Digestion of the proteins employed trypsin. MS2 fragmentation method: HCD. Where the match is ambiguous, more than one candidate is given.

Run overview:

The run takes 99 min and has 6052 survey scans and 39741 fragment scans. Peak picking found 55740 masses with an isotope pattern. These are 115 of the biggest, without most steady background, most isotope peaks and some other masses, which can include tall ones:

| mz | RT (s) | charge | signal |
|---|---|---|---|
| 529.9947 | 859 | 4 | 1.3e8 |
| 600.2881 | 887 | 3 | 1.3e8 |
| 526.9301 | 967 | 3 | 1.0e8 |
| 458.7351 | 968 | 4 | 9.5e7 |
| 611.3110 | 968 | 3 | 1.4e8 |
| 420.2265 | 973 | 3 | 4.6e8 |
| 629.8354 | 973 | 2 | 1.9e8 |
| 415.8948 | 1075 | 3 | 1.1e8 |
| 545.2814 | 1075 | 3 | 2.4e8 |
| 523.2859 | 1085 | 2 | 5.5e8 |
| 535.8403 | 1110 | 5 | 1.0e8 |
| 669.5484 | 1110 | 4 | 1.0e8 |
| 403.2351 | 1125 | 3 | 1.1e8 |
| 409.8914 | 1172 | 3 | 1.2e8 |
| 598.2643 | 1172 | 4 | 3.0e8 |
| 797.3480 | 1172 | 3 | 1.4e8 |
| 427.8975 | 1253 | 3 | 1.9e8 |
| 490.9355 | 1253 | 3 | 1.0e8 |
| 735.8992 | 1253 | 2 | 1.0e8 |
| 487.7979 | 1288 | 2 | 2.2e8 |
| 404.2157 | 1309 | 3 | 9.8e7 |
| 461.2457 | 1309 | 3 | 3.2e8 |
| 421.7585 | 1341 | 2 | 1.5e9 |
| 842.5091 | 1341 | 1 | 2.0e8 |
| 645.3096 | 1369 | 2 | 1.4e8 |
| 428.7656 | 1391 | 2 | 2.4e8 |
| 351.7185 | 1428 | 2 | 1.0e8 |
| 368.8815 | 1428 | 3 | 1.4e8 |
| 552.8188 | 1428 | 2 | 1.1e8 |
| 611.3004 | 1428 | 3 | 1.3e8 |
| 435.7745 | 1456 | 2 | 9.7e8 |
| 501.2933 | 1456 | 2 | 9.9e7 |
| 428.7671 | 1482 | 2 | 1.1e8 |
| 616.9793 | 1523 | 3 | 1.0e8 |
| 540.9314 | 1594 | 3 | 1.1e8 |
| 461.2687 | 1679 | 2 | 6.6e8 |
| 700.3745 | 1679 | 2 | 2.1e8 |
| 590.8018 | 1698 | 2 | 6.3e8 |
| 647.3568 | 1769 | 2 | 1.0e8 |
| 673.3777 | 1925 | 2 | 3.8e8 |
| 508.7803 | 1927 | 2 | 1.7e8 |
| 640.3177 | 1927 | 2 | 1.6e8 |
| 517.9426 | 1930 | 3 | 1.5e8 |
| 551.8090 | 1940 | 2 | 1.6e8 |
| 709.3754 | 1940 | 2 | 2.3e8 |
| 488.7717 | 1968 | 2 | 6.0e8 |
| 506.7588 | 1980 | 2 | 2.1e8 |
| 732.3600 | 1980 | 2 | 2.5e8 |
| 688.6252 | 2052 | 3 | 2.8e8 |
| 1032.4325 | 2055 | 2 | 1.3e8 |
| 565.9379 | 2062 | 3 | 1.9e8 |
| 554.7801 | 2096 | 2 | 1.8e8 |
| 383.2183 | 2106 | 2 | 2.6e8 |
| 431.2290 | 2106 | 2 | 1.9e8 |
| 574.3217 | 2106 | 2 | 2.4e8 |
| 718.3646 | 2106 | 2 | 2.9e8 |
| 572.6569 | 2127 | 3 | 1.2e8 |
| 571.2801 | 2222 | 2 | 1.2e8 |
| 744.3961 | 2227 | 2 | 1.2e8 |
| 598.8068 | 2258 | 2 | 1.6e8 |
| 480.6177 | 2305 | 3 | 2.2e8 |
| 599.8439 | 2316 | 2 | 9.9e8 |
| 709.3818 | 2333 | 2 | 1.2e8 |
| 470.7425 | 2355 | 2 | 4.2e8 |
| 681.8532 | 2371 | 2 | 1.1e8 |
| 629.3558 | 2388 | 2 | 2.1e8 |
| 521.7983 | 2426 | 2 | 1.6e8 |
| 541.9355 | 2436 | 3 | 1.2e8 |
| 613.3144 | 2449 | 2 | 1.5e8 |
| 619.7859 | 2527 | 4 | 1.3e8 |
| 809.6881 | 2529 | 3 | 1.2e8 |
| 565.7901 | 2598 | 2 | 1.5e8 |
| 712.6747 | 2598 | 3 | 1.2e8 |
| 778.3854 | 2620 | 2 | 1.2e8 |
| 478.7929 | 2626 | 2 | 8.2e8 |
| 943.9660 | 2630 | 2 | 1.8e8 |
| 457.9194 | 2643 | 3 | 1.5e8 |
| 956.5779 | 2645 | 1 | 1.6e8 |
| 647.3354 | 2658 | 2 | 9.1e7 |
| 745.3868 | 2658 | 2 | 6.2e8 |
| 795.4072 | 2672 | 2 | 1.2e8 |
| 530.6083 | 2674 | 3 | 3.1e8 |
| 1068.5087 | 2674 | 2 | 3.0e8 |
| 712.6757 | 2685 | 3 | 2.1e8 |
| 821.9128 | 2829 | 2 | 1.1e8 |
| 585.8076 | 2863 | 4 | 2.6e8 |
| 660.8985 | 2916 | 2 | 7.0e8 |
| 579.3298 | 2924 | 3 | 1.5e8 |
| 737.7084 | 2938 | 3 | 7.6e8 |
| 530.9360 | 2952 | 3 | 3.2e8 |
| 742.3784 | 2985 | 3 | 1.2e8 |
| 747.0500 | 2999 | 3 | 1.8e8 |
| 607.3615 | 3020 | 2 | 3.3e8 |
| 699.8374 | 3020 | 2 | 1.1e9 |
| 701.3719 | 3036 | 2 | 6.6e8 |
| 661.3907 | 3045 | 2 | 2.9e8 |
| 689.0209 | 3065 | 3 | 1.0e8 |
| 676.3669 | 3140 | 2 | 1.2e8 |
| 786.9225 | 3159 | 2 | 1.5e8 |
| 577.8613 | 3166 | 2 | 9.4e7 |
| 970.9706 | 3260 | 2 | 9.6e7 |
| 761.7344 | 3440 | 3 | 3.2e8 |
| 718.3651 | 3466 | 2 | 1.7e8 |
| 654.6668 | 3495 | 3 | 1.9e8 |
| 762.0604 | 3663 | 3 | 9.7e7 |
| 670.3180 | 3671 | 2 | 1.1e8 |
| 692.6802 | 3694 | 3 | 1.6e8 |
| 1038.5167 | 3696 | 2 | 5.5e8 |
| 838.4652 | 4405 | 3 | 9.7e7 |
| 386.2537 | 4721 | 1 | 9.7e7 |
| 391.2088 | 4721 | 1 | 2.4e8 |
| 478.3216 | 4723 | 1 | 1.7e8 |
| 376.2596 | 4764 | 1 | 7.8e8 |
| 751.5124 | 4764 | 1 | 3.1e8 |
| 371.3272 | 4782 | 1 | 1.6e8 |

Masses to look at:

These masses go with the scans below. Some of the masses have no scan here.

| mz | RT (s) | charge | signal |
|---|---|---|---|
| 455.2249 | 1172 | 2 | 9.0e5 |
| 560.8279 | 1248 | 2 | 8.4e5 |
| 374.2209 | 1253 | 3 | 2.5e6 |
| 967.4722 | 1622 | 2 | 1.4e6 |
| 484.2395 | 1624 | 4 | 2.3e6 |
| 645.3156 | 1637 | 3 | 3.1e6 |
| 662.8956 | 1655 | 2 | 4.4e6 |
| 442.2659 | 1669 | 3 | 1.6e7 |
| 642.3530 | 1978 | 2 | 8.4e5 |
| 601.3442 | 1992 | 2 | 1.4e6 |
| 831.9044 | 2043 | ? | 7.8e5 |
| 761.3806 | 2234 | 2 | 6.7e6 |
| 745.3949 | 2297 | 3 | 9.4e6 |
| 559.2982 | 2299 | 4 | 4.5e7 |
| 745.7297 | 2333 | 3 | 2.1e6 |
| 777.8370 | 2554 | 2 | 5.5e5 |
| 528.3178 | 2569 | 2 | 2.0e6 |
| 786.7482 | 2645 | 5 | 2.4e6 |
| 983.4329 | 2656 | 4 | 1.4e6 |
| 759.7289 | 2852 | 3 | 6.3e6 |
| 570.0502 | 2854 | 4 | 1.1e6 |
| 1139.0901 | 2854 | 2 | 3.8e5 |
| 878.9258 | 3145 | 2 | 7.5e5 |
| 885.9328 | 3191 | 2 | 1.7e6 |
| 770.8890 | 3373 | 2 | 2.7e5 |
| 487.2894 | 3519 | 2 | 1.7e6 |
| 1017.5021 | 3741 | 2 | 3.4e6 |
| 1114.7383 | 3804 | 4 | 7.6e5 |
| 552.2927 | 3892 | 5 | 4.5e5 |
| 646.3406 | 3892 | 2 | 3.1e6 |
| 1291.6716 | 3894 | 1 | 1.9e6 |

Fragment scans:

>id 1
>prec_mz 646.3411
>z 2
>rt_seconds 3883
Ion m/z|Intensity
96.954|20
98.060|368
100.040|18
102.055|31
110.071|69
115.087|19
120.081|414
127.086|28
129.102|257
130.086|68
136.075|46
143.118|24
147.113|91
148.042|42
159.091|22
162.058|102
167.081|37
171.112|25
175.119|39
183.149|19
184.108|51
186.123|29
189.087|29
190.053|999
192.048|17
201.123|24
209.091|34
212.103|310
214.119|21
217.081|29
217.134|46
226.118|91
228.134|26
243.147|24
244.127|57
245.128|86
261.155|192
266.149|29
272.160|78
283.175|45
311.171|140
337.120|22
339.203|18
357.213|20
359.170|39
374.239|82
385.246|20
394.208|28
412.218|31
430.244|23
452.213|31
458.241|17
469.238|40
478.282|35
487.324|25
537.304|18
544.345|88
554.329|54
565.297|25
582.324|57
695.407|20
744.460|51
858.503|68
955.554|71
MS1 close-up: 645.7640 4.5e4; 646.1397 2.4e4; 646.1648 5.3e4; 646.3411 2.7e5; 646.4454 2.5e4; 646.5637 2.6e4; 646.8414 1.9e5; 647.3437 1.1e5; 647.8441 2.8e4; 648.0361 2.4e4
Top hit: (ac)-M(ox)FPNVTGLLNK 0.99
Fragment annotation:
147.113: y(1)
261.155: y(2)
374.239: y(3)
487.324: y(4)
544.345: y(5)
744.460: y(7)
858.503: y(8)
955.554: y(9)
478.282: y(9)++
190.053: b(1)
337.120: b(2)
129.102: y(1)-H2O
130.086: y(1)-NH3
244.127: y(2)-NH3
357.213: y(3)-NH3
162.058: a(1)
143.118: GL-CO internal
171.112: GL internal
184.108: PN-CO internal
186.123: NV-CO internal
201.123: VT internal
212.103: PN internal
214.119: NV internal
217.134: FP-CO internal
228.134: LN internal
245.128: FP internal
272.160: TGL internal
311.171: PNV internal
359.170: FPN internal
385.246: TGLL internal
412.218: PNVT internal
458.241: FPNV internal
469.238: PNVTG internal
582.324: PNVTGL internal
120.081: F immonium

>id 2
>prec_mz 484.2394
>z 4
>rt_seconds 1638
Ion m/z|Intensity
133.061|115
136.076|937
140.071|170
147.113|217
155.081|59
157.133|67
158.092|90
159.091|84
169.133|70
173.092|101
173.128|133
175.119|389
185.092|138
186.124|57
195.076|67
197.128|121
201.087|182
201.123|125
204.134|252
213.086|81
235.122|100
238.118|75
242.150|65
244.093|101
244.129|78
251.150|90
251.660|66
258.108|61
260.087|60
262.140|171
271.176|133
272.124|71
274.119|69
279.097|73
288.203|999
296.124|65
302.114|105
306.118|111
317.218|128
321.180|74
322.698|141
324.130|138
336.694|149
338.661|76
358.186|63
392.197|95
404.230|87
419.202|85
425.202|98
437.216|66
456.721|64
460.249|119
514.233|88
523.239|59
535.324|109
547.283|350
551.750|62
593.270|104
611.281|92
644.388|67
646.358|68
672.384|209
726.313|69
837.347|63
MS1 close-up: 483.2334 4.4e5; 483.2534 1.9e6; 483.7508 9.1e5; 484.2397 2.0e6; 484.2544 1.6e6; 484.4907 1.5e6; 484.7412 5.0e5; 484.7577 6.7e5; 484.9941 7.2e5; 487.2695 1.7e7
Top hit: EGHLLHNEDGTAISGDIR 0.90
Fragment annotation:
175.119: y(1)
288.203: y(2)
460.249: y(4)
547.283: y(5)
324.130: b(3)
437.216: b(4)
523.239: b(9)++
551.750: b(10)++
158.092: y(1)-NH3
271.176: y(2)-NH3
306.118: b(3)-H2O
419.202: b(4)-H2O
392.197: b(7)-H2O++
456.721: b(8)-H2O++
514.233: b(9)-H2O++
593.270: b(11)-H2O++
260.087: SGD internal

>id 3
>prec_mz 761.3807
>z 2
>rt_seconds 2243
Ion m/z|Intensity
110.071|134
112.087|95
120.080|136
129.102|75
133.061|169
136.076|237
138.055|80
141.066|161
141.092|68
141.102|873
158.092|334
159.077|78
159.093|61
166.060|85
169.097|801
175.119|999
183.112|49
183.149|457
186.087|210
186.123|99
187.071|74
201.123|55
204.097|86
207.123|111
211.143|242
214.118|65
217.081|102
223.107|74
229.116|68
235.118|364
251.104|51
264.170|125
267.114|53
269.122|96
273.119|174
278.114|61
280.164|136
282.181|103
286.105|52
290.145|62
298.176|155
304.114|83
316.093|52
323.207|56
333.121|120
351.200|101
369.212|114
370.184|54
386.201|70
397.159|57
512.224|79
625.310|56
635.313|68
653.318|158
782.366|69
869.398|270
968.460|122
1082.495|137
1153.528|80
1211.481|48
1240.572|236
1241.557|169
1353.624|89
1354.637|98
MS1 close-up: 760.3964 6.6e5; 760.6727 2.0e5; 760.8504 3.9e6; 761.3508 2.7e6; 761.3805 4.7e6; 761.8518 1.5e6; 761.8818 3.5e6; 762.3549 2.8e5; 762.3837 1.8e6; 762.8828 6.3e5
Top hit: APLSANVSESYLDR 0.99
Fragment annotation:
175.119: y(1)
290.145: y(2)
653.318: y(5)
782.366: y(6)
869.398: y(7)
968.460: y(8)
1082.495: y(9)
1240.572: y(11)
169.097: b(2)
282.181: b(3)
369.212: b(4)
158.092: y(1)-NH3
273.119: y(2)-NH3
386.201: y(3)-NH3
635.313: y(5)-H2O
264.170: b(3)-H2O
351.200: b(4)-H2O
141.102: a(2)
141.066: SA-H2O internal
159.077: SA internal
183.112: LS-H2O internal
183.149: PL-CO internal
186.087: AN internal
186.123: NV-CO internal
201.123: LS internal
211.143: PL internal
214.118: NV internal
217.081: SE internal
223.107: SY-CO internal
229.116: LD internal
251.104: SY internal
280.164: PLS-H2O internal
298.176: PLS internal
304.114: SES internal
112.087: R-NH3 immonium
136.076: Y immonium

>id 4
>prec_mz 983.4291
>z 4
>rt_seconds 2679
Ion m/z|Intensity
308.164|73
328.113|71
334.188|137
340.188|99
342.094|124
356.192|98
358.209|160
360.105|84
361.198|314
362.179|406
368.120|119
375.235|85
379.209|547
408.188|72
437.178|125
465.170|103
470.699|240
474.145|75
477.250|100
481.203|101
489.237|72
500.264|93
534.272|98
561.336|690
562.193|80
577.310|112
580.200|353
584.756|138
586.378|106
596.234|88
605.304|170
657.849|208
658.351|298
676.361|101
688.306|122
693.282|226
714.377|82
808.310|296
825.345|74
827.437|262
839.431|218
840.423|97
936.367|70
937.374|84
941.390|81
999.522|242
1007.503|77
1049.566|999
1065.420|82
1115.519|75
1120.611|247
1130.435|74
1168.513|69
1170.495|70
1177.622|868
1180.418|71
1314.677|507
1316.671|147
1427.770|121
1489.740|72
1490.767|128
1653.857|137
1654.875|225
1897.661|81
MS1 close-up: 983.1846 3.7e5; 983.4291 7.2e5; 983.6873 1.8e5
Top hit: QHIPDDHDLDQEDDEDDQDPEIHGAPIYDSVTVR via the M+2 peak 0.35; QHIPDDHDLDQ(deam)EDDEDDQDPEIHGAPIYDSVTVR via the M+1 peak 0.30; QHIPDDHDLDQEDDEDDQ(deam)DPEIHGAPIYDSVTVR via the M+1 peak 0.20
Fragment annotation for the leading candidate:
375.235: y(3)
561.336: y(5)
676.361: y(6)
839.431: y(7)
1049.566: y(9)
1120.611: y(10)
1177.622: y(11)
1314.677: y(12)
657.849: y(12)++
1427.770: y(13)
714.377: y(13)++
1653.857: y(15)
827.437: y(15)++
379.209: b(3)
358.209: y(3)-NH3
658.351: y(6)-H2O
361.198: b(3)-H2O
362.179: b(3)-NH3
688.306: b(6)-H2O
941.390: b(8)-NH3
470.699: b(8)-H2O++
1168.513: b(10)-H2O
584.756: b(10)-H2O++
328.113: PDD internal
340.188: PEI internal
342.094: EDD-H2O internal
360.105: EDD internal
368.120: DDH internal
465.170: PDDH internal
474.145: DDQD internal
477.250: PEIH internal
481.203: DHDL internal
489.237: PIYD internal
534.272: PEIHG internal
580.200: PDDHD internal
605.304: PEIHGA internal
693.282: PDDHDL internal

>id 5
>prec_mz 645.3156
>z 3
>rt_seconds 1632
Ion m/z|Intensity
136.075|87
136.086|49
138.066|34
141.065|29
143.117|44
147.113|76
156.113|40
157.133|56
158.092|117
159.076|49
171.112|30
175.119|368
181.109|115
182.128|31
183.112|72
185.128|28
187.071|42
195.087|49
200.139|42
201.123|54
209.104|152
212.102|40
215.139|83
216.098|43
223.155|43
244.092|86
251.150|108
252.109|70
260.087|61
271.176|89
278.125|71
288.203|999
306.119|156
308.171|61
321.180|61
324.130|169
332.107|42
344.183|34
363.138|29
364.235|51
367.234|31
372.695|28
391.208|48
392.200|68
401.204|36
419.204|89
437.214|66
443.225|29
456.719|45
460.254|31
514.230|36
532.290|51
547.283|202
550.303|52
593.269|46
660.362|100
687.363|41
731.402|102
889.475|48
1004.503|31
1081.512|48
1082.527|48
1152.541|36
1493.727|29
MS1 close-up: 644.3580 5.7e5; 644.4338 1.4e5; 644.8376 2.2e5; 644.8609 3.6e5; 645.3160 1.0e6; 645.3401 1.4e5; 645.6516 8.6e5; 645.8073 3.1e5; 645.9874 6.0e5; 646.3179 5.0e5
Same neutral mass as scan 2, in a different charge state and at about the same time. The peaks in common include scan 2's b(3), b(4), y(1), y(2), y(4) and y(5).
Top hit: EGHLLHNEDGTAISGDIR 0.99
Fragment annotation:
175.119: y(1)
288.203: y(2)
460.254: y(4)
547.283: y(5)
660.362: y(6)
731.402: y(7)
889.475: y(9)
1004.503: y(10)
187.071: b(2)
324.130: b(3)
437.214: b(4)
550.303: b(5)
687.363: b(6)
344.183: b(6)++
401.204: b(7)++
158.092: y(1)-NH3
271.176: y(2)-NH3
443.225: y(4)-NH3
306.119: b(3)-H2O
419.204: b(4)-H2O
532.290: b(5)-H2O
392.200: b(7)-H2O++
456.719: b(8)-H2O++
514.230: b(9)-H2O++
593.269: b(11)-H2O++
159.076: a(2)
157.133: AI-CO internal
183.112: IS-H2O internal
185.128: AI internal
195.087: GH internal
201.123: IS internal
216.098: NE-CO internal
223.155: HL-CO internal
244.092: NE internal
251.150: HL internal
252.109: HN internal
260.087: SGD internal
308.171: GHL internal
364.235: HLL internal

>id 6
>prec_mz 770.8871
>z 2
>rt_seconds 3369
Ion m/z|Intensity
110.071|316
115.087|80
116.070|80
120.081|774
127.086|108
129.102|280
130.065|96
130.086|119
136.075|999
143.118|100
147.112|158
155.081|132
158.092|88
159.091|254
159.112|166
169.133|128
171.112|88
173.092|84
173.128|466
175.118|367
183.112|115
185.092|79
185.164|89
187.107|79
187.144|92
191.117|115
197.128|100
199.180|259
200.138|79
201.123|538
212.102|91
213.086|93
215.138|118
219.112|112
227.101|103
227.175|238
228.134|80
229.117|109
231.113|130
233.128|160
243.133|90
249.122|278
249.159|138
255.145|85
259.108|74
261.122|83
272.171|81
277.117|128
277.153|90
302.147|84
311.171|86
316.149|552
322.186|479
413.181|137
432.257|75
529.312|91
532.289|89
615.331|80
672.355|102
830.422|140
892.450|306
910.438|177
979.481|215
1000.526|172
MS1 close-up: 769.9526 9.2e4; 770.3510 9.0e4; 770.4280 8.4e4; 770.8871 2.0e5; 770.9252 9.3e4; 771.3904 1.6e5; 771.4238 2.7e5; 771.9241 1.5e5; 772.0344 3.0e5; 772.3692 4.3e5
Top hit: EFATLSPSLASDFR 0.90
Fragment annotation:
175.118: y(1)
322.186: y(2)
892.450: y(8)
979.481: y(9)
277.117: b(2)
158.092: y(1)-NH3
259.108: b(2)-H2O
249.122: a(2)
120.081: F immonium
Likely also present: SIDIIGLGTGPELEK [z=2] - y(1) 147.112, b(2) 201.123, b(3) 316.149, y(5) 615.331, y(6) 672.355, y(8) 830.422, y(10) 1000.526

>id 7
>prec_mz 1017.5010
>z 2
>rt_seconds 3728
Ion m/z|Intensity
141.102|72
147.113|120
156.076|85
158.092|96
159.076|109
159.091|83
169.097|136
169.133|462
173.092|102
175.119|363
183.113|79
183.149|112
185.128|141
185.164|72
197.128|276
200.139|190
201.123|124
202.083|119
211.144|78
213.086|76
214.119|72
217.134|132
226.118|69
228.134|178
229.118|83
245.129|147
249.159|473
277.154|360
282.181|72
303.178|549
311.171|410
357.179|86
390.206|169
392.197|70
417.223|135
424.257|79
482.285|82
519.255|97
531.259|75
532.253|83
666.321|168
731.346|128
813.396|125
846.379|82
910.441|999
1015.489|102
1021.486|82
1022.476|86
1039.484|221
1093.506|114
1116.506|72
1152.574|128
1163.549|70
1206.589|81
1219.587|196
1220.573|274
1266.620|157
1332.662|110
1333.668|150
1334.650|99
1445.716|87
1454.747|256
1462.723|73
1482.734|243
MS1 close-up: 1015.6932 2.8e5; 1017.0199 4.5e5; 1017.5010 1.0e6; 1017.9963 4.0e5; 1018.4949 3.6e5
Top hit: ASSNLDLLGFGIN(deam)AENNQR 0.90
Fragment annotation:
175.119: y(1)
303.178: y(2)
417.223: y(3)
531.259: y(4)
731.346: y(6)
846.379: y(7)
1163.549: y(10)
1220.573: y(11)
1333.668: y(12)
159.076: b(2)
158.092: y(1)-NH3

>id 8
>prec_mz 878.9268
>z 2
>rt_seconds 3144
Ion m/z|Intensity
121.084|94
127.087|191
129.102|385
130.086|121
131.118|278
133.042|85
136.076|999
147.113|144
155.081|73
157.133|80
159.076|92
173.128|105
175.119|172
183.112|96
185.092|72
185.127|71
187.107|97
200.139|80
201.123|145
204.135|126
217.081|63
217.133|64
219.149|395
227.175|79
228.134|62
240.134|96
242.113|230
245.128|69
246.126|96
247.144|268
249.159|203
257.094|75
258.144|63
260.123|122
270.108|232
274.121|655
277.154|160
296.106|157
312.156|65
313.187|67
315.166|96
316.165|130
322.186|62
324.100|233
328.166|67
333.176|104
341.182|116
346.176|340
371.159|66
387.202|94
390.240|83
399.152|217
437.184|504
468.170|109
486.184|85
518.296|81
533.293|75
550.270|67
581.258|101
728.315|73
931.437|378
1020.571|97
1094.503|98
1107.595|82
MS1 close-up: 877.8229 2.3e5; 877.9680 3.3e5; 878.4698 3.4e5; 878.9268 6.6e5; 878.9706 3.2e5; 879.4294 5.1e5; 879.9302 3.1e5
Top hit: IC(cam)YILYPGDESIEGK 0.99
Fragment annotation:
147.113: y(1)
204.135: y(2)
333.176: y(3)
533.293: y(5)
931.437: y(9)
1094.503: y(10)
274.121: b(2)
437.184: b(3)
550.270: b(4)
129.102: y(1)-H2O
130.086: y(1)-NH3
187.107: y(2)-NH3
315.166: y(3)-H2O
246.126: a(2)
270.108: PGD internal
390.240: YIL internal
399.152: PGDE internal
486.184: PGDES internal
133.042: C(cam) immonium
136.076: Y immonium

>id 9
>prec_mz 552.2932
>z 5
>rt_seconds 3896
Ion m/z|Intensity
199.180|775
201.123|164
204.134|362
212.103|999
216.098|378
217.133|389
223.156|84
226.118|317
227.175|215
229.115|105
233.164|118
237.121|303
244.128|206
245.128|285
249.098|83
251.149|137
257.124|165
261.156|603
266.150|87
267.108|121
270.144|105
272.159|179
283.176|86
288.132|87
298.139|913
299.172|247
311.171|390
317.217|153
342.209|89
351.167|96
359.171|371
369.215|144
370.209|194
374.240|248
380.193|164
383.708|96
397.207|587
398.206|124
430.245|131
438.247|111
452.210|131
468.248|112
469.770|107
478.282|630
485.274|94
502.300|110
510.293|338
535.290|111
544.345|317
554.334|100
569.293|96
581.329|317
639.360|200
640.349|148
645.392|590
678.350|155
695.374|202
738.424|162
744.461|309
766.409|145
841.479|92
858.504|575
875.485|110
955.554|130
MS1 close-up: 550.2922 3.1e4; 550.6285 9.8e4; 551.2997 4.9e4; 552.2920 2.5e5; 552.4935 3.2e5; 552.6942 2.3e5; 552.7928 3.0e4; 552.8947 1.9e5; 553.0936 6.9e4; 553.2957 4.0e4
Top hit: LLSQFLEHLVSEGSQDVHVHNALGK 0.90
Fragment annotation:
204.134: y(2)
317.217: y(3)
502.300: y(5)
639.360: y(6)
738.424: y(7)
875.485: y(8)
438.247: y(8)++
227.175: b(2)
485.274: y(5)-NH3
199.180: a(2)

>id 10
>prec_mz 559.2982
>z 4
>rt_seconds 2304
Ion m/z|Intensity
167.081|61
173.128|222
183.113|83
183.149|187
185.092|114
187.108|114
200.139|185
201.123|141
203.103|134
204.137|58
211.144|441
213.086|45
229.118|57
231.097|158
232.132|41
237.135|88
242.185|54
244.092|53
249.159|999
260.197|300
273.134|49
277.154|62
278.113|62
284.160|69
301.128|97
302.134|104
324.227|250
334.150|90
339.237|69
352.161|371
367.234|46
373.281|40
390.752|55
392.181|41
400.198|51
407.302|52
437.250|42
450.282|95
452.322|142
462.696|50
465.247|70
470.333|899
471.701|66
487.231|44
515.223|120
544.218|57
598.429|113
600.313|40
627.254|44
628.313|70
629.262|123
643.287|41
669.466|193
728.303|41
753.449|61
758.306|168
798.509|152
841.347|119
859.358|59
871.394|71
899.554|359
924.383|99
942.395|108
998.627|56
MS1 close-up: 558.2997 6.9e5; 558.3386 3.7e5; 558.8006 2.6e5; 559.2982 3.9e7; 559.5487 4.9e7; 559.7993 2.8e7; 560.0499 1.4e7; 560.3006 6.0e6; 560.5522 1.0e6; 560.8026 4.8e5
Top hit: YIDVHYNETTVTEAKPLLK 0.99
Fragment annotation:
260.197: y(2)
373.281: y(3)
470.333: y(4)
598.429: y(5)
669.466: y(6)
798.509: y(7)
899.554: y(8)
450.282: y(8)++
998.627: y(9)
277.154: b(2)
392.181: b(3)
628.313: b(5)
242.185: y(2)-H2O
452.322: y(4)-H2O
390.752: y(7)-H2O++
249.159: a(2)
600.313: a(5)
173.128: TV-CO internal
183.113: TV-H2O internal
183.149: PL-CO internal
185.092: TT-H2O internal
200.139: AK internal
201.123: TV internal
203.103: TT internal
211.144: PL internal
213.086: ET-H2O internal
229.118: ID internal
231.097: ET internal
237.135: VH internal
244.092: NE internal
273.134: HY-CO internal
278.113: YN internal
301.128: HY internal
302.134: TEA internal
324.227: PLL internal
339.237: KPL internal
352.161: DVH internal
400.198: VHY internal
465.247: IDVH internal
515.223: DVHY internal
544.218: HYNE internal

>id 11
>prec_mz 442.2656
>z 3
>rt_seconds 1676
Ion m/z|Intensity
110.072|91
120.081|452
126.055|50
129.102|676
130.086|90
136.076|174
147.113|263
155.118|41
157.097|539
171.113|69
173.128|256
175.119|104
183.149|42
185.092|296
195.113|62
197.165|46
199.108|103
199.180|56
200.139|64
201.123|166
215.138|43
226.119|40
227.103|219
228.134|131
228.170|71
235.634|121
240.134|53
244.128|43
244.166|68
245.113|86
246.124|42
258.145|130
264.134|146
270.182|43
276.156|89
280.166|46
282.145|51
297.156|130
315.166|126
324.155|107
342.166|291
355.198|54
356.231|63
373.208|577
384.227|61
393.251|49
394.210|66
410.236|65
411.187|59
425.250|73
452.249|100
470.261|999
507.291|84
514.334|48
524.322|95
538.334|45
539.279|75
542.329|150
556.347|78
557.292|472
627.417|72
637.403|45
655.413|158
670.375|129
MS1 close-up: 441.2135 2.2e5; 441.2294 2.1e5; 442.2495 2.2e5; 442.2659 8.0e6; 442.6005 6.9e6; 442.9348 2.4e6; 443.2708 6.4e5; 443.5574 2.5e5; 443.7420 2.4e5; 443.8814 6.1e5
Top hit: VKGGLSIISPPEK 0.99
Fragment annotation:
147.113: y(1)
276.156: y(2)
373.208: y(3)
470.261: y(4)
235.634: y(4)++
557.292: y(5)
670.375: y(6)
228.170: b(2)
542.329: b(6)
655.413: b(7)
129.102: y(1)-H2O
130.086: y(1)-NH3
258.145: y(2)-H2O
355.198: y(3)-H2O
452.249: y(4)-H2O
539.279: y(5)-H2O
524.322: b(6)-H2O
637.403: b(7)-H2O
514.334: a(6)
627.417: a(7)
228.134: GGL internal
264.134: SPP-H2O internal
282.145: SPP internal
315.166: GGLS internal
324.155: PPE internal
356.231: KGGL internal
411.187: SPPE internal

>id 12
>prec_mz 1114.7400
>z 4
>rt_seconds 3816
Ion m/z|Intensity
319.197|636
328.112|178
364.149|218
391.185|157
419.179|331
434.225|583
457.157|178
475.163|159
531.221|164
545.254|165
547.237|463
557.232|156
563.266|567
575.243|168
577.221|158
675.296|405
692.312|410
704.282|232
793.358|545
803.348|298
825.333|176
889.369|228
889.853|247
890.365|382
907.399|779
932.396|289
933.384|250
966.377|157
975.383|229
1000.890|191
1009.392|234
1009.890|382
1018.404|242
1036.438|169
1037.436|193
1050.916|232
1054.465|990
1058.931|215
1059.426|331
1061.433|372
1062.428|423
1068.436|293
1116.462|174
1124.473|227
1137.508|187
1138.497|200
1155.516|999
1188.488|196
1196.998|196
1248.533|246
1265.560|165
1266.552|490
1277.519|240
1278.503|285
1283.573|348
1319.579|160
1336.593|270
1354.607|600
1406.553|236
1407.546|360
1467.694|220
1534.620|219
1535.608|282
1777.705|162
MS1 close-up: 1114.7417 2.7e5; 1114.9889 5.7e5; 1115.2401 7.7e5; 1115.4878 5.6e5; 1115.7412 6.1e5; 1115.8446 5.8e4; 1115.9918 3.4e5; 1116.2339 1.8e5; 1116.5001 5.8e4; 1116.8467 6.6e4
Top hit: SGHHQQQEESEEQNEGNSVLSGFSSEFLAQTFNTEEDTAK 0.99
Fragment annotation:
319.197: y(3)
434.225: y(4)
563.266: y(5)
692.312: y(6)
793.358: y(7)
907.399: y(8)
1054.465: y(9)
1155.516: y(10)
1283.573: y(11)
1354.607: y(12)
1467.694: y(13)
419.179: b(4)
547.237: b(5)
675.296: b(6)
803.348: b(7)
932.396: b(8)
1061.433: b(9)
531.221: b(9)++
1277.519: b(11)
1406.553: b(12)
1534.620: b(13)
1777.705: b(15)
1018.404: b(18)++
1124.473: b(20)++
545.254: y(5)-H2O
890.365: y(8)-NH3
1037.436: y(9)-NH3
1137.508: y(10)-H2O
1138.497: y(10)-NH3
1265.560: y(11)-H2O
1266.552: y(11)-NH3
1336.593: y(12)-H2O
966.377: b(17)-NH3++
1009.392: b(18)-H2O++
1009.890: b(18)-NH3++
1058.931: b(19)-H2O++
1059.426: b(19)-NH3++
391.185: a(4)
364.149: SEF internal
475.163: EESE internal
1062.428: b(9) isotope
1407.546: b(12) isotope

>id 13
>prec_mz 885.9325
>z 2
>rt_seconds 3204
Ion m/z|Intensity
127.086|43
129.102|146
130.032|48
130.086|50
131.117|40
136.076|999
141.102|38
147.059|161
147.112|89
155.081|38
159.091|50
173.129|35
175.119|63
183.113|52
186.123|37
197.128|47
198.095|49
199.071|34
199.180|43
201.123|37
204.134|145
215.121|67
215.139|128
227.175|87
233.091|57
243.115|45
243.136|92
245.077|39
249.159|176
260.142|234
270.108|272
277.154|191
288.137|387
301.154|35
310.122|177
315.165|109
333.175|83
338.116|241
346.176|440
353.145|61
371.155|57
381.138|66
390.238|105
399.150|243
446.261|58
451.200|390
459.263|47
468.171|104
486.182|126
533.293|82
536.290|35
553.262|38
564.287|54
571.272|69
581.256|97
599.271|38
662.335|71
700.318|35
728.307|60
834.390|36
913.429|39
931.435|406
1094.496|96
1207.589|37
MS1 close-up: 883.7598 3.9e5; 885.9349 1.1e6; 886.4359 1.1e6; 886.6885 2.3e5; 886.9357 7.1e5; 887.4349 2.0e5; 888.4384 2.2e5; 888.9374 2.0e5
Relative to scan 8, the neutral mass is about 14.01 Da heavier. Recurring here: scan 8's y(1), y(2), y(3), y(5), y(9) and y(10). Moved by the same mass: that scan's b(2) to 288.137, b(3) to 451.200, b(4) to 564.287.
Top hit: IC(pam)YILYPGDESIEGK 0.75
Fragment annotation:
147.112: y(1)
204.134: y(2)
333.175: y(3)
446.261: y(4)
533.293: y(5)
662.335: y(6)
834.390: y(8)
931.435: y(9)
1094.496: y(10)
1207.589: y(11)
288.137: b(2)
451.200: b(3)
564.287: b(4)
129.102: y(1)-H2O
130.086: y(1)-NH3
186.123: y(2)-H2O
315.165: y(3)-H2O
913.429: y(9)-H2O
260.142: a(2)
536.290: a(4)
127.086: PG-CO internal
155.081: PG internal
173.129: SI-CO internal
183.113: SI-H2O internal
199.180: IL-CO internal
201.123: SI internal
215.139: IE-CO internal
227.175: IL internal
243.136: IE internal
245.077: DE internal
249.159: YI-CO internal
270.108: PGD internal
277.154: YI internal
310.122: C(pam)Y-CO internal
338.116: C(pam)Y internal
390.238: YIL internal
399.150: PGDE internal
486.182: PGDES internal
599.271: PGDESI internal
136.076: Y immonium

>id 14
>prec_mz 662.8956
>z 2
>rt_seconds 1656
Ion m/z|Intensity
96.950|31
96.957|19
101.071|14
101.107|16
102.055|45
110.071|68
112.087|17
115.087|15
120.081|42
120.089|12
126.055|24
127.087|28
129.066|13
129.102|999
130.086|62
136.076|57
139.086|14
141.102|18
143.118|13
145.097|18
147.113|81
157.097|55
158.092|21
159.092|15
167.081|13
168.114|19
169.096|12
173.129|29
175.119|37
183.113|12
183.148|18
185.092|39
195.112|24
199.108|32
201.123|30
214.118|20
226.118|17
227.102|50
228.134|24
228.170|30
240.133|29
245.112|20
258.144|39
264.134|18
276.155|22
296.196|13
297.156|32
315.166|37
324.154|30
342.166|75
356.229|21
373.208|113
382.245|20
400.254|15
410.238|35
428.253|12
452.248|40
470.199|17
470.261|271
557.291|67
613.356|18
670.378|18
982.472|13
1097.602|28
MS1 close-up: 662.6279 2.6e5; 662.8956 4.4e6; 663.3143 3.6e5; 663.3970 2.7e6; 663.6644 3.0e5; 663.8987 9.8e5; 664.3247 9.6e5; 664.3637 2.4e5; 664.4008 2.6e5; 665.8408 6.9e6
The same neutral mass as scan 11, in a different charge state and at about the same time. The peaks in common include scan 11's b(2), y(1), y(2), y(3), y(4), y(5) and y(6).
Top hit: VKGGLSIISPPEK 0.99
Fragment annotation:
147.113: y(1)
276.155: y(2)
373.208: y(3)
470.261: y(4)
557.291: y(5)
670.378: y(6)
613.356: y(12)++
228.170: b(2)
129.102: y(1)-H2O
130.086: y(1)-NH3
258.144: y(2)-H2O
452.248: y(4)-H2O
228.134: GGL internal
315.166: GGLS internal
324.154: PPE internal
356.229: KGGL internal
101.107: K immonium
102.055: E immonium

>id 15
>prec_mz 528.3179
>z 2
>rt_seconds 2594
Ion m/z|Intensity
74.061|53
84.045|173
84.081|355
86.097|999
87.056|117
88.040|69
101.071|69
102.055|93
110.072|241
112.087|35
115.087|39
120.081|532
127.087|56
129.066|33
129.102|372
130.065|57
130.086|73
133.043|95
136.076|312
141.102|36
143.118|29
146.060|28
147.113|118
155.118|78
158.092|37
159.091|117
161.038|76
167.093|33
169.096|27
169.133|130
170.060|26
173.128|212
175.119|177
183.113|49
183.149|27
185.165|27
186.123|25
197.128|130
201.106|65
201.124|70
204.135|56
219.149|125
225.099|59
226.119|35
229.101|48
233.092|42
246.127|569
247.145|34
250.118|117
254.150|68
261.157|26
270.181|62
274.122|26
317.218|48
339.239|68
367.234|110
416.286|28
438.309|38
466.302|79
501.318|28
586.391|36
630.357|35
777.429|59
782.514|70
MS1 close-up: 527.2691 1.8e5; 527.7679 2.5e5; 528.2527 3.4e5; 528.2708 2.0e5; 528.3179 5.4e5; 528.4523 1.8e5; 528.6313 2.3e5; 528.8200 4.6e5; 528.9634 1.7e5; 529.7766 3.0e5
Top hit: C(cam)IPVGLVIGK 0.99
Fragment annotation:
147.113: y(1)
204.135: y(2)
317.218: y(3)
416.286: y(4)
586.391: y(6)
782.514: y(8)
274.122: b(2)
129.102: y(1)-H2O
130.086: y(1)-NH3
186.123: y(2)-H2O
133.043: a(1)
246.127: a(2)
254.150: PVG internal
270.181: VGL internal
367.234: IPVG internal
466.302: PVGLV internal
84.081: K-NH3 immonium
86.097: L/I immonium

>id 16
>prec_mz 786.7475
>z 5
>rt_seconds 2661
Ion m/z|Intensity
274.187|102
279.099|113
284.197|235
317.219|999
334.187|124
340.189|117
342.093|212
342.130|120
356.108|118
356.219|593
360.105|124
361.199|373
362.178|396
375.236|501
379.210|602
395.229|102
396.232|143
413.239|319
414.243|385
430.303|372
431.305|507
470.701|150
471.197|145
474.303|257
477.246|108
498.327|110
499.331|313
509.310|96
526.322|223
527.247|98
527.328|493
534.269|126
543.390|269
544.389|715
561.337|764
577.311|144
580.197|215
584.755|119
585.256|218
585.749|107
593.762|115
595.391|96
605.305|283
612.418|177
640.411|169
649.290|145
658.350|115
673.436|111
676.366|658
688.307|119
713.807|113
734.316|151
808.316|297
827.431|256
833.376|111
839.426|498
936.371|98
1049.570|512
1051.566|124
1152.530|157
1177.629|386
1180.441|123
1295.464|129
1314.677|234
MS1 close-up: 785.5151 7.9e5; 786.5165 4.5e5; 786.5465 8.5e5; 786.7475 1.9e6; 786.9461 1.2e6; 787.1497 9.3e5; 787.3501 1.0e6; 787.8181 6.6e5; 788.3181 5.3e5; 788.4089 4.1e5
Top hit: QHIPDDHDLDQEDDEDDQDPEIHGAPIYDSVTVR via the M+1 peak 0.90
Fragment annotation:
274.187: y(2)
375.236: y(3)
474.303: y(4)
561.337: y(5)
676.366: y(6)
839.426: y(7)
1049.570: y(9)
1177.629: y(11)
1314.677: y(12)
827.431: y(15)++
379.210: b(3)
593.762: b(10)++
658.350: y(6)-H2O
361.199: b(3)-H2O
362.178: b(3)-NH3
688.307: b(6)-H2O
470.701: b(8)-H2O++
471.197: b(8)-NH3++
527.247: b(9)-H2O++
584.755: b(10)-H2O++
585.256: b(10)-NH3++
713.807: b(12)-NH3++
279.099: YD internal
340.189: PEI internal
342.093: EDD-H2O internal
342.130: DPE internal
360.105: EDD internal
477.246: PEIH internal
534.269: PEIHG internal
580.197: PDDHD internal
605.305: PEIHGA internal

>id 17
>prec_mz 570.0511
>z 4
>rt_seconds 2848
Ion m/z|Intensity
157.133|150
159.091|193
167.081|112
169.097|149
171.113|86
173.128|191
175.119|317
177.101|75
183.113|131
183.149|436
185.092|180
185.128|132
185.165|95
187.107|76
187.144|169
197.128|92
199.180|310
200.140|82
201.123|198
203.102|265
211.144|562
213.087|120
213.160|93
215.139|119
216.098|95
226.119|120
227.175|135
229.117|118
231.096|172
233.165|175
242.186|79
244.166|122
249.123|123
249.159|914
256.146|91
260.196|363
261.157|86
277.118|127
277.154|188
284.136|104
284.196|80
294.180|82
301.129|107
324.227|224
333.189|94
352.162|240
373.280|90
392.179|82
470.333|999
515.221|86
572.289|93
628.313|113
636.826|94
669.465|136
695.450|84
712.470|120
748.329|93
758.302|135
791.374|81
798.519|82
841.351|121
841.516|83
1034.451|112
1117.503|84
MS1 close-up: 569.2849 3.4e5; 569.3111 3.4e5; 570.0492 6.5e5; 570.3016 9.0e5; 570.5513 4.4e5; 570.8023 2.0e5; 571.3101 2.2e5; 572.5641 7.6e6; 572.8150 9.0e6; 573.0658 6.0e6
Relative to scan 10, the neutral mass is about 43.01 Da heavier. Shared peaks include that scan's b(2), b(3), b(5), y(2), y(3) and y(4). Moved by the same mass: that scan's y(6) to 712.470, y(7) to 841.516.
Top hit: YIDVHYNETTVTEAK(carb)PLLK 0.90
Fragment annotation:
260.196: y(2)
373.280: y(3)
187.144: y(3)++
470.333: y(4)
712.470: y(6)
841.516: y(7)
277.154: b(2)
392.179: b(3)
628.313: b(5)
791.374: b(6)
1034.451: b(8)
242.186: y(2)-H2O
695.450: y(6)-NH3
1117.503: b(9)-H2O
249.159: a(2)
324.227: PLL internal
352.162: DVH internal
515.221: DVHY internal

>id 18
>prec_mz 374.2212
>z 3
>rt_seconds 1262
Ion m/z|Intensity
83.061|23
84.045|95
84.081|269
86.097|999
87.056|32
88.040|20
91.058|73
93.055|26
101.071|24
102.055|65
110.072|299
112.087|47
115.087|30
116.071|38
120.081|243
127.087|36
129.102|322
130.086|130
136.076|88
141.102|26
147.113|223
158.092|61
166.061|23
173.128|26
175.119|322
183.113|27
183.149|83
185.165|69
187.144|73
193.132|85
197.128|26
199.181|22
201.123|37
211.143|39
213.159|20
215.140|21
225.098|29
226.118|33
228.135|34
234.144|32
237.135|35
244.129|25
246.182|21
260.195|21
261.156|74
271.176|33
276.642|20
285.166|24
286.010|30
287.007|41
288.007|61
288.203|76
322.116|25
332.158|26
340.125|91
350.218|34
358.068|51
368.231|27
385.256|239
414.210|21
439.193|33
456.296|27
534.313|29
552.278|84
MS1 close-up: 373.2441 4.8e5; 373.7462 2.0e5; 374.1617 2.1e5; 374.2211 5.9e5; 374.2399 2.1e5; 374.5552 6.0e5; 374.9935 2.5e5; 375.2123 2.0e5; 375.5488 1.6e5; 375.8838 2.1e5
Top hit: IVHSDLAPIR 0.99
Fragment annotation:
175.119: y(1)
288.203: y(2)
385.256: y(3)
193.132: y(3)++
456.296: y(4)
213.159: b(2)
350.218: b(3)
552.278: b(5)
276.642: b(5)++
158.092: y(1)-NH3
271.176: y(2)-NH3
368.231: y(3)-NH3
185.165: a(2)
183.149: PI-CO internal
211.143: PI internal
225.098: HS internal
237.135: VH internal
322.116: HSD-H2O internal
340.125: HSD internal
439.193: VHSD internal
86.097: L/I immonium
88.040: D immonium
110.072: H immonium
112.087: R-NH3 immonium

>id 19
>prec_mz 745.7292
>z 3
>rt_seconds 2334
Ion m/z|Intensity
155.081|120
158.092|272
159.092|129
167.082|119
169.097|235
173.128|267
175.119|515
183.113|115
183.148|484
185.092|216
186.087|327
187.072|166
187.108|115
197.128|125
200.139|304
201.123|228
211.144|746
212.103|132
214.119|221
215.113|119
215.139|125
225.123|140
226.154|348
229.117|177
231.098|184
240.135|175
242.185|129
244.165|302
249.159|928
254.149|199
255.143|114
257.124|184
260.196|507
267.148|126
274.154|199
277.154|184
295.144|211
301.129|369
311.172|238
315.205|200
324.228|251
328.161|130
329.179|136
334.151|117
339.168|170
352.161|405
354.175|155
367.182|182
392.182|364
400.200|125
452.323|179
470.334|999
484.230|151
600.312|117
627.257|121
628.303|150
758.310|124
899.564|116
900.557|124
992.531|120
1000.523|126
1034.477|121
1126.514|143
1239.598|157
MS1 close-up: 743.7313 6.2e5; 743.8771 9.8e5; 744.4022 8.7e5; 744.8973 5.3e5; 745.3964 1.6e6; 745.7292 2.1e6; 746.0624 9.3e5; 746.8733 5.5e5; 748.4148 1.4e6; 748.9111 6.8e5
Top hit: YIDVHYNETTVTEAKPLLK via the M+1 peak 0.70
Fragment annotation:
260.196: y(2)
470.334: y(4)
899.564: y(8)
277.154: b(2)
392.182: b(3)
628.303: b(5)
1034.477: b(8)
242.185: y(2)-H2O
452.323: y(4)-H2O
249.159: a(2)
600.312: a(5)
324.228: PLL internal
352.161: DVH internal
400.200: VHY internal

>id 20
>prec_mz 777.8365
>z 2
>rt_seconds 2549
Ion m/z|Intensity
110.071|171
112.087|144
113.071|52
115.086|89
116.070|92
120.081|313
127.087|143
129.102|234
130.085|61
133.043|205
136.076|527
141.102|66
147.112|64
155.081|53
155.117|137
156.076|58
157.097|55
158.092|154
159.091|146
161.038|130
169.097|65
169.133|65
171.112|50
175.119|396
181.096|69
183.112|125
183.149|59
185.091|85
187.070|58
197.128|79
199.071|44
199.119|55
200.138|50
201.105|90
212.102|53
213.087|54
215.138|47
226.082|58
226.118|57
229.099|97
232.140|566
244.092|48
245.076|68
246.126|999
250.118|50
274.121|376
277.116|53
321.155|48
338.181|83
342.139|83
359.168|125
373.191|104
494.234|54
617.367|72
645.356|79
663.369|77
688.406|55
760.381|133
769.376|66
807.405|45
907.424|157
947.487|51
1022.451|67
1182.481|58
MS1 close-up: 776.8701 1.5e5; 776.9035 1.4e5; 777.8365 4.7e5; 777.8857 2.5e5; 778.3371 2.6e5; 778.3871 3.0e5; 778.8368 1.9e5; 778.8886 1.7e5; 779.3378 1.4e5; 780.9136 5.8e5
Top hit: C(cam)LVC(cam)N(deam)GNLEFDGR 0.99
Fragment annotation:
175.119: y(1)
232.140: y(2)
494.234: y(4)
907.424: y(8)
1022.451: y(9)
1182.481: y(10)
274.121: b(2)
373.191: b(3)
158.092: y(1)-NH3
133.043: a(1)
246.126: a(2)
277.116: EF internal
112.087: R-NH3 immonium
120.081: F immonium

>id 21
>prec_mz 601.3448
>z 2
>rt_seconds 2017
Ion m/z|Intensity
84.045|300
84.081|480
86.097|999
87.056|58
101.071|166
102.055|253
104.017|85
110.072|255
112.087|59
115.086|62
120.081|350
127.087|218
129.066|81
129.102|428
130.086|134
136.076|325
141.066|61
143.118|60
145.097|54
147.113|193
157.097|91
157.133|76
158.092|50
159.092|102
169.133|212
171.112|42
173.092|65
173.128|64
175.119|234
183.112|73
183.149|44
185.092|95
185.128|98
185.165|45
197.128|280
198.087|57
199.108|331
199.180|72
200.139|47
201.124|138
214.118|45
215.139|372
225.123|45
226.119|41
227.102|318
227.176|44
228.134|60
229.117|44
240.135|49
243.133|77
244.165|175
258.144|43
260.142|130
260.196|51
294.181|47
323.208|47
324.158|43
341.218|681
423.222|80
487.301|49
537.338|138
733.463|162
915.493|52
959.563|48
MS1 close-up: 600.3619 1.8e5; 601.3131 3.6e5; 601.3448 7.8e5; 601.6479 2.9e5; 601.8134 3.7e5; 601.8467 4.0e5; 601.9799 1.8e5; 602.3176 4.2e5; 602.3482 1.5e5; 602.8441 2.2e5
Top hit: ELPEPVPVPPK 0.99
Fragment annotation:
147.113: y(1)
244.165: y(2)
341.218: y(3)
537.338: y(5)
733.463: y(7)
959.563: y(9)
243.133: b(2)
129.102: y(1)-H2O
130.086: y(1)-NH3
323.208: y(3)-H2O
225.123: b(2)-H2O
102.055: a(1)
215.139: a(2)
294.181: PVP internal
423.222: PEPV internal
84.045: E-H2O immonium
84.081: K-NH3 immonium
86.097: L/I immonium

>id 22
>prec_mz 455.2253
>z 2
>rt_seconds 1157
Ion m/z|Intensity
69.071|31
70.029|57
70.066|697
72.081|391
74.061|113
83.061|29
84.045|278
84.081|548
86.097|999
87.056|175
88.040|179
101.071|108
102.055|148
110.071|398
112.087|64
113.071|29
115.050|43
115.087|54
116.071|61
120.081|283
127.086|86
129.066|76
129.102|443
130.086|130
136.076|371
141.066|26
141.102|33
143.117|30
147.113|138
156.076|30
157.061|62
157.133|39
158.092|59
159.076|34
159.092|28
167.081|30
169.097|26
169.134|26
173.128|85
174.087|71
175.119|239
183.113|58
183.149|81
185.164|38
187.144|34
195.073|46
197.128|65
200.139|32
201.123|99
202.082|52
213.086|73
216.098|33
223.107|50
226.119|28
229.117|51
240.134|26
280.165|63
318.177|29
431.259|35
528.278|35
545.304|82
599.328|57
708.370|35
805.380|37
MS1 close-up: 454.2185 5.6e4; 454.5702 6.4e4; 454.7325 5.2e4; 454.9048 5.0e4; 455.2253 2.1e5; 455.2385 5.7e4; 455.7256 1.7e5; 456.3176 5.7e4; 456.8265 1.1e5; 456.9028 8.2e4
Top hit: NSYQEIR 0.90
Fragment annotation:
175.119: y(1)
545.304: y(4)
708.370: y(5)
202.082: b(2)
158.092: y(1)-NH3
528.278: y(4)-NH3
87.056: a(1)
174.087: a(2)
84.045: E-H2O immonium
86.097: L/I immonium
101.071: Q immonium
102.055: E immonium
112.087: R-NH3 immonium
136.076: Y immonium

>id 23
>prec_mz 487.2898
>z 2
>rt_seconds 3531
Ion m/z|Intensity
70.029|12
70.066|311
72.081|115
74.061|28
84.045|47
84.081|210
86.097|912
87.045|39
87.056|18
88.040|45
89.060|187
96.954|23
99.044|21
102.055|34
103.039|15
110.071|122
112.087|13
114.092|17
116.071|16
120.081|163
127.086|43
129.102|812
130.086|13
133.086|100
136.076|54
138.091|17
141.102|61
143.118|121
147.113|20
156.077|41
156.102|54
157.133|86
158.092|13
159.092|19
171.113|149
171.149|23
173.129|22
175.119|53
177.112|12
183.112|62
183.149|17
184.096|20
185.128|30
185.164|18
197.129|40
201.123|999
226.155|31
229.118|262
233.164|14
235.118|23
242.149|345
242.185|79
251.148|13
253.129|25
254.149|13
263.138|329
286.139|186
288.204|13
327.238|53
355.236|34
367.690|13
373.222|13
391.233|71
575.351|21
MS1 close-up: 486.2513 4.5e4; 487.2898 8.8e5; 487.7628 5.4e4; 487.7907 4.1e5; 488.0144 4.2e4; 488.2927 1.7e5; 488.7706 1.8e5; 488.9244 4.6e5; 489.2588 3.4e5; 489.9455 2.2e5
Top hit: DLGLAIKPF 0.95
Fragment annotation:
263.138: y(2)
391.233: y(3)
575.351: y(5)
229.118: b(2)
286.139: b(3)
373.222: y(3)-H2O
88.040: a(1)
201.123: a(2)
143.118: LG-CO internal
157.133: LA-CO internal
171.113: LG internal
185.128: LA internal
226.155: KP internal
242.149: GLA internal
242.185: IK internal
70.066: P immonium
84.081: K-NH3 immonium
86.097: L/I immonium
120.081: F immonium

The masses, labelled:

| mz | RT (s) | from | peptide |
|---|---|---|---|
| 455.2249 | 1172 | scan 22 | NSYQEIR |
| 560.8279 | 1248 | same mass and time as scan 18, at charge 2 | IVHSDLAPIR |
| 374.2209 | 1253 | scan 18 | IVHSDLAPIR |
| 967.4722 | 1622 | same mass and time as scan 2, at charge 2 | EGHLLHNEDGTAISGDIR |
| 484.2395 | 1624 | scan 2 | EGHLLHNEDGTAISGDIR |
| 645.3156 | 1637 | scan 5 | EGHLLHNEDGTAISGDIR |
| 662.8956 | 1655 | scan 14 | VKGGLSIISPPEK |
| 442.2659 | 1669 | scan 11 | VKGGLSIISPPEK |
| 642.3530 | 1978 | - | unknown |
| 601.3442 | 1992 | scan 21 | ELPEPVPVPPK |
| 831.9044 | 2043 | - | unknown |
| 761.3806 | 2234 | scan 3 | APLSANVSESYLDR |
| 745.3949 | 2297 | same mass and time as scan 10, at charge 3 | YIDVHYNETTVTEAKPLLK |
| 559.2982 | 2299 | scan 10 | YIDVHYNETTVTEAKPLLK |
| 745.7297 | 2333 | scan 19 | YIDVHYNETTVTEAKPLLK via the M+1 peak (uncertain) |
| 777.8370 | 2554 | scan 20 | C(cam)LVC(cam)N(deam)GNLEFDGR |
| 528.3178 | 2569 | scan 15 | C(cam)IPVGLVIGK |
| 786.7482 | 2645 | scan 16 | QHIPDDHDLDQEDDEDDQDPEIHGAPIYDSVTVR via the M+1 peak |
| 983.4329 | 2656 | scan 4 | QHIPDDHDLDQEDDEDDQDPEIHGAPIYDSVTVR via the M+2 peak (uncertain) |
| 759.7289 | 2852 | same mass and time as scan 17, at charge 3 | YIDVHYNETTVTEAK(carb)PLLK |
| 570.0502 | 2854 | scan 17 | YIDVHYNETTVTEAK(carb)PLLK |
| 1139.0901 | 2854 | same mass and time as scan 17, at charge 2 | YIDVHYNETTVTEAK(carb)PLLK |
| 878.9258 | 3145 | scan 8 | IC(cam)YILYPGDESIEGK |
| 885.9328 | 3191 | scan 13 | IC(pam)YILYPGDESIEGK (uncertain) |
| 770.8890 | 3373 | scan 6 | EFATLSPSLASDFR |
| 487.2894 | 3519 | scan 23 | DLGLAIKPF |
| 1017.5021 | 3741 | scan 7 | ASSNLDLLGFGIN(deam)AENNQR |
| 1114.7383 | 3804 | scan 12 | SGHHQQQEESEEQNEGNSVLSGFSSEFLAQTFNTEEDTAK |
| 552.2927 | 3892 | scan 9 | LLSQFLEHLVSEGSQDVHVHNALGK |
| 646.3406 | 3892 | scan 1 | (ac)-M(ox)FPNVTGLLNK |
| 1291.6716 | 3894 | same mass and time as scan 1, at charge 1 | (ac)-M(ox)FPNVTGLLNK |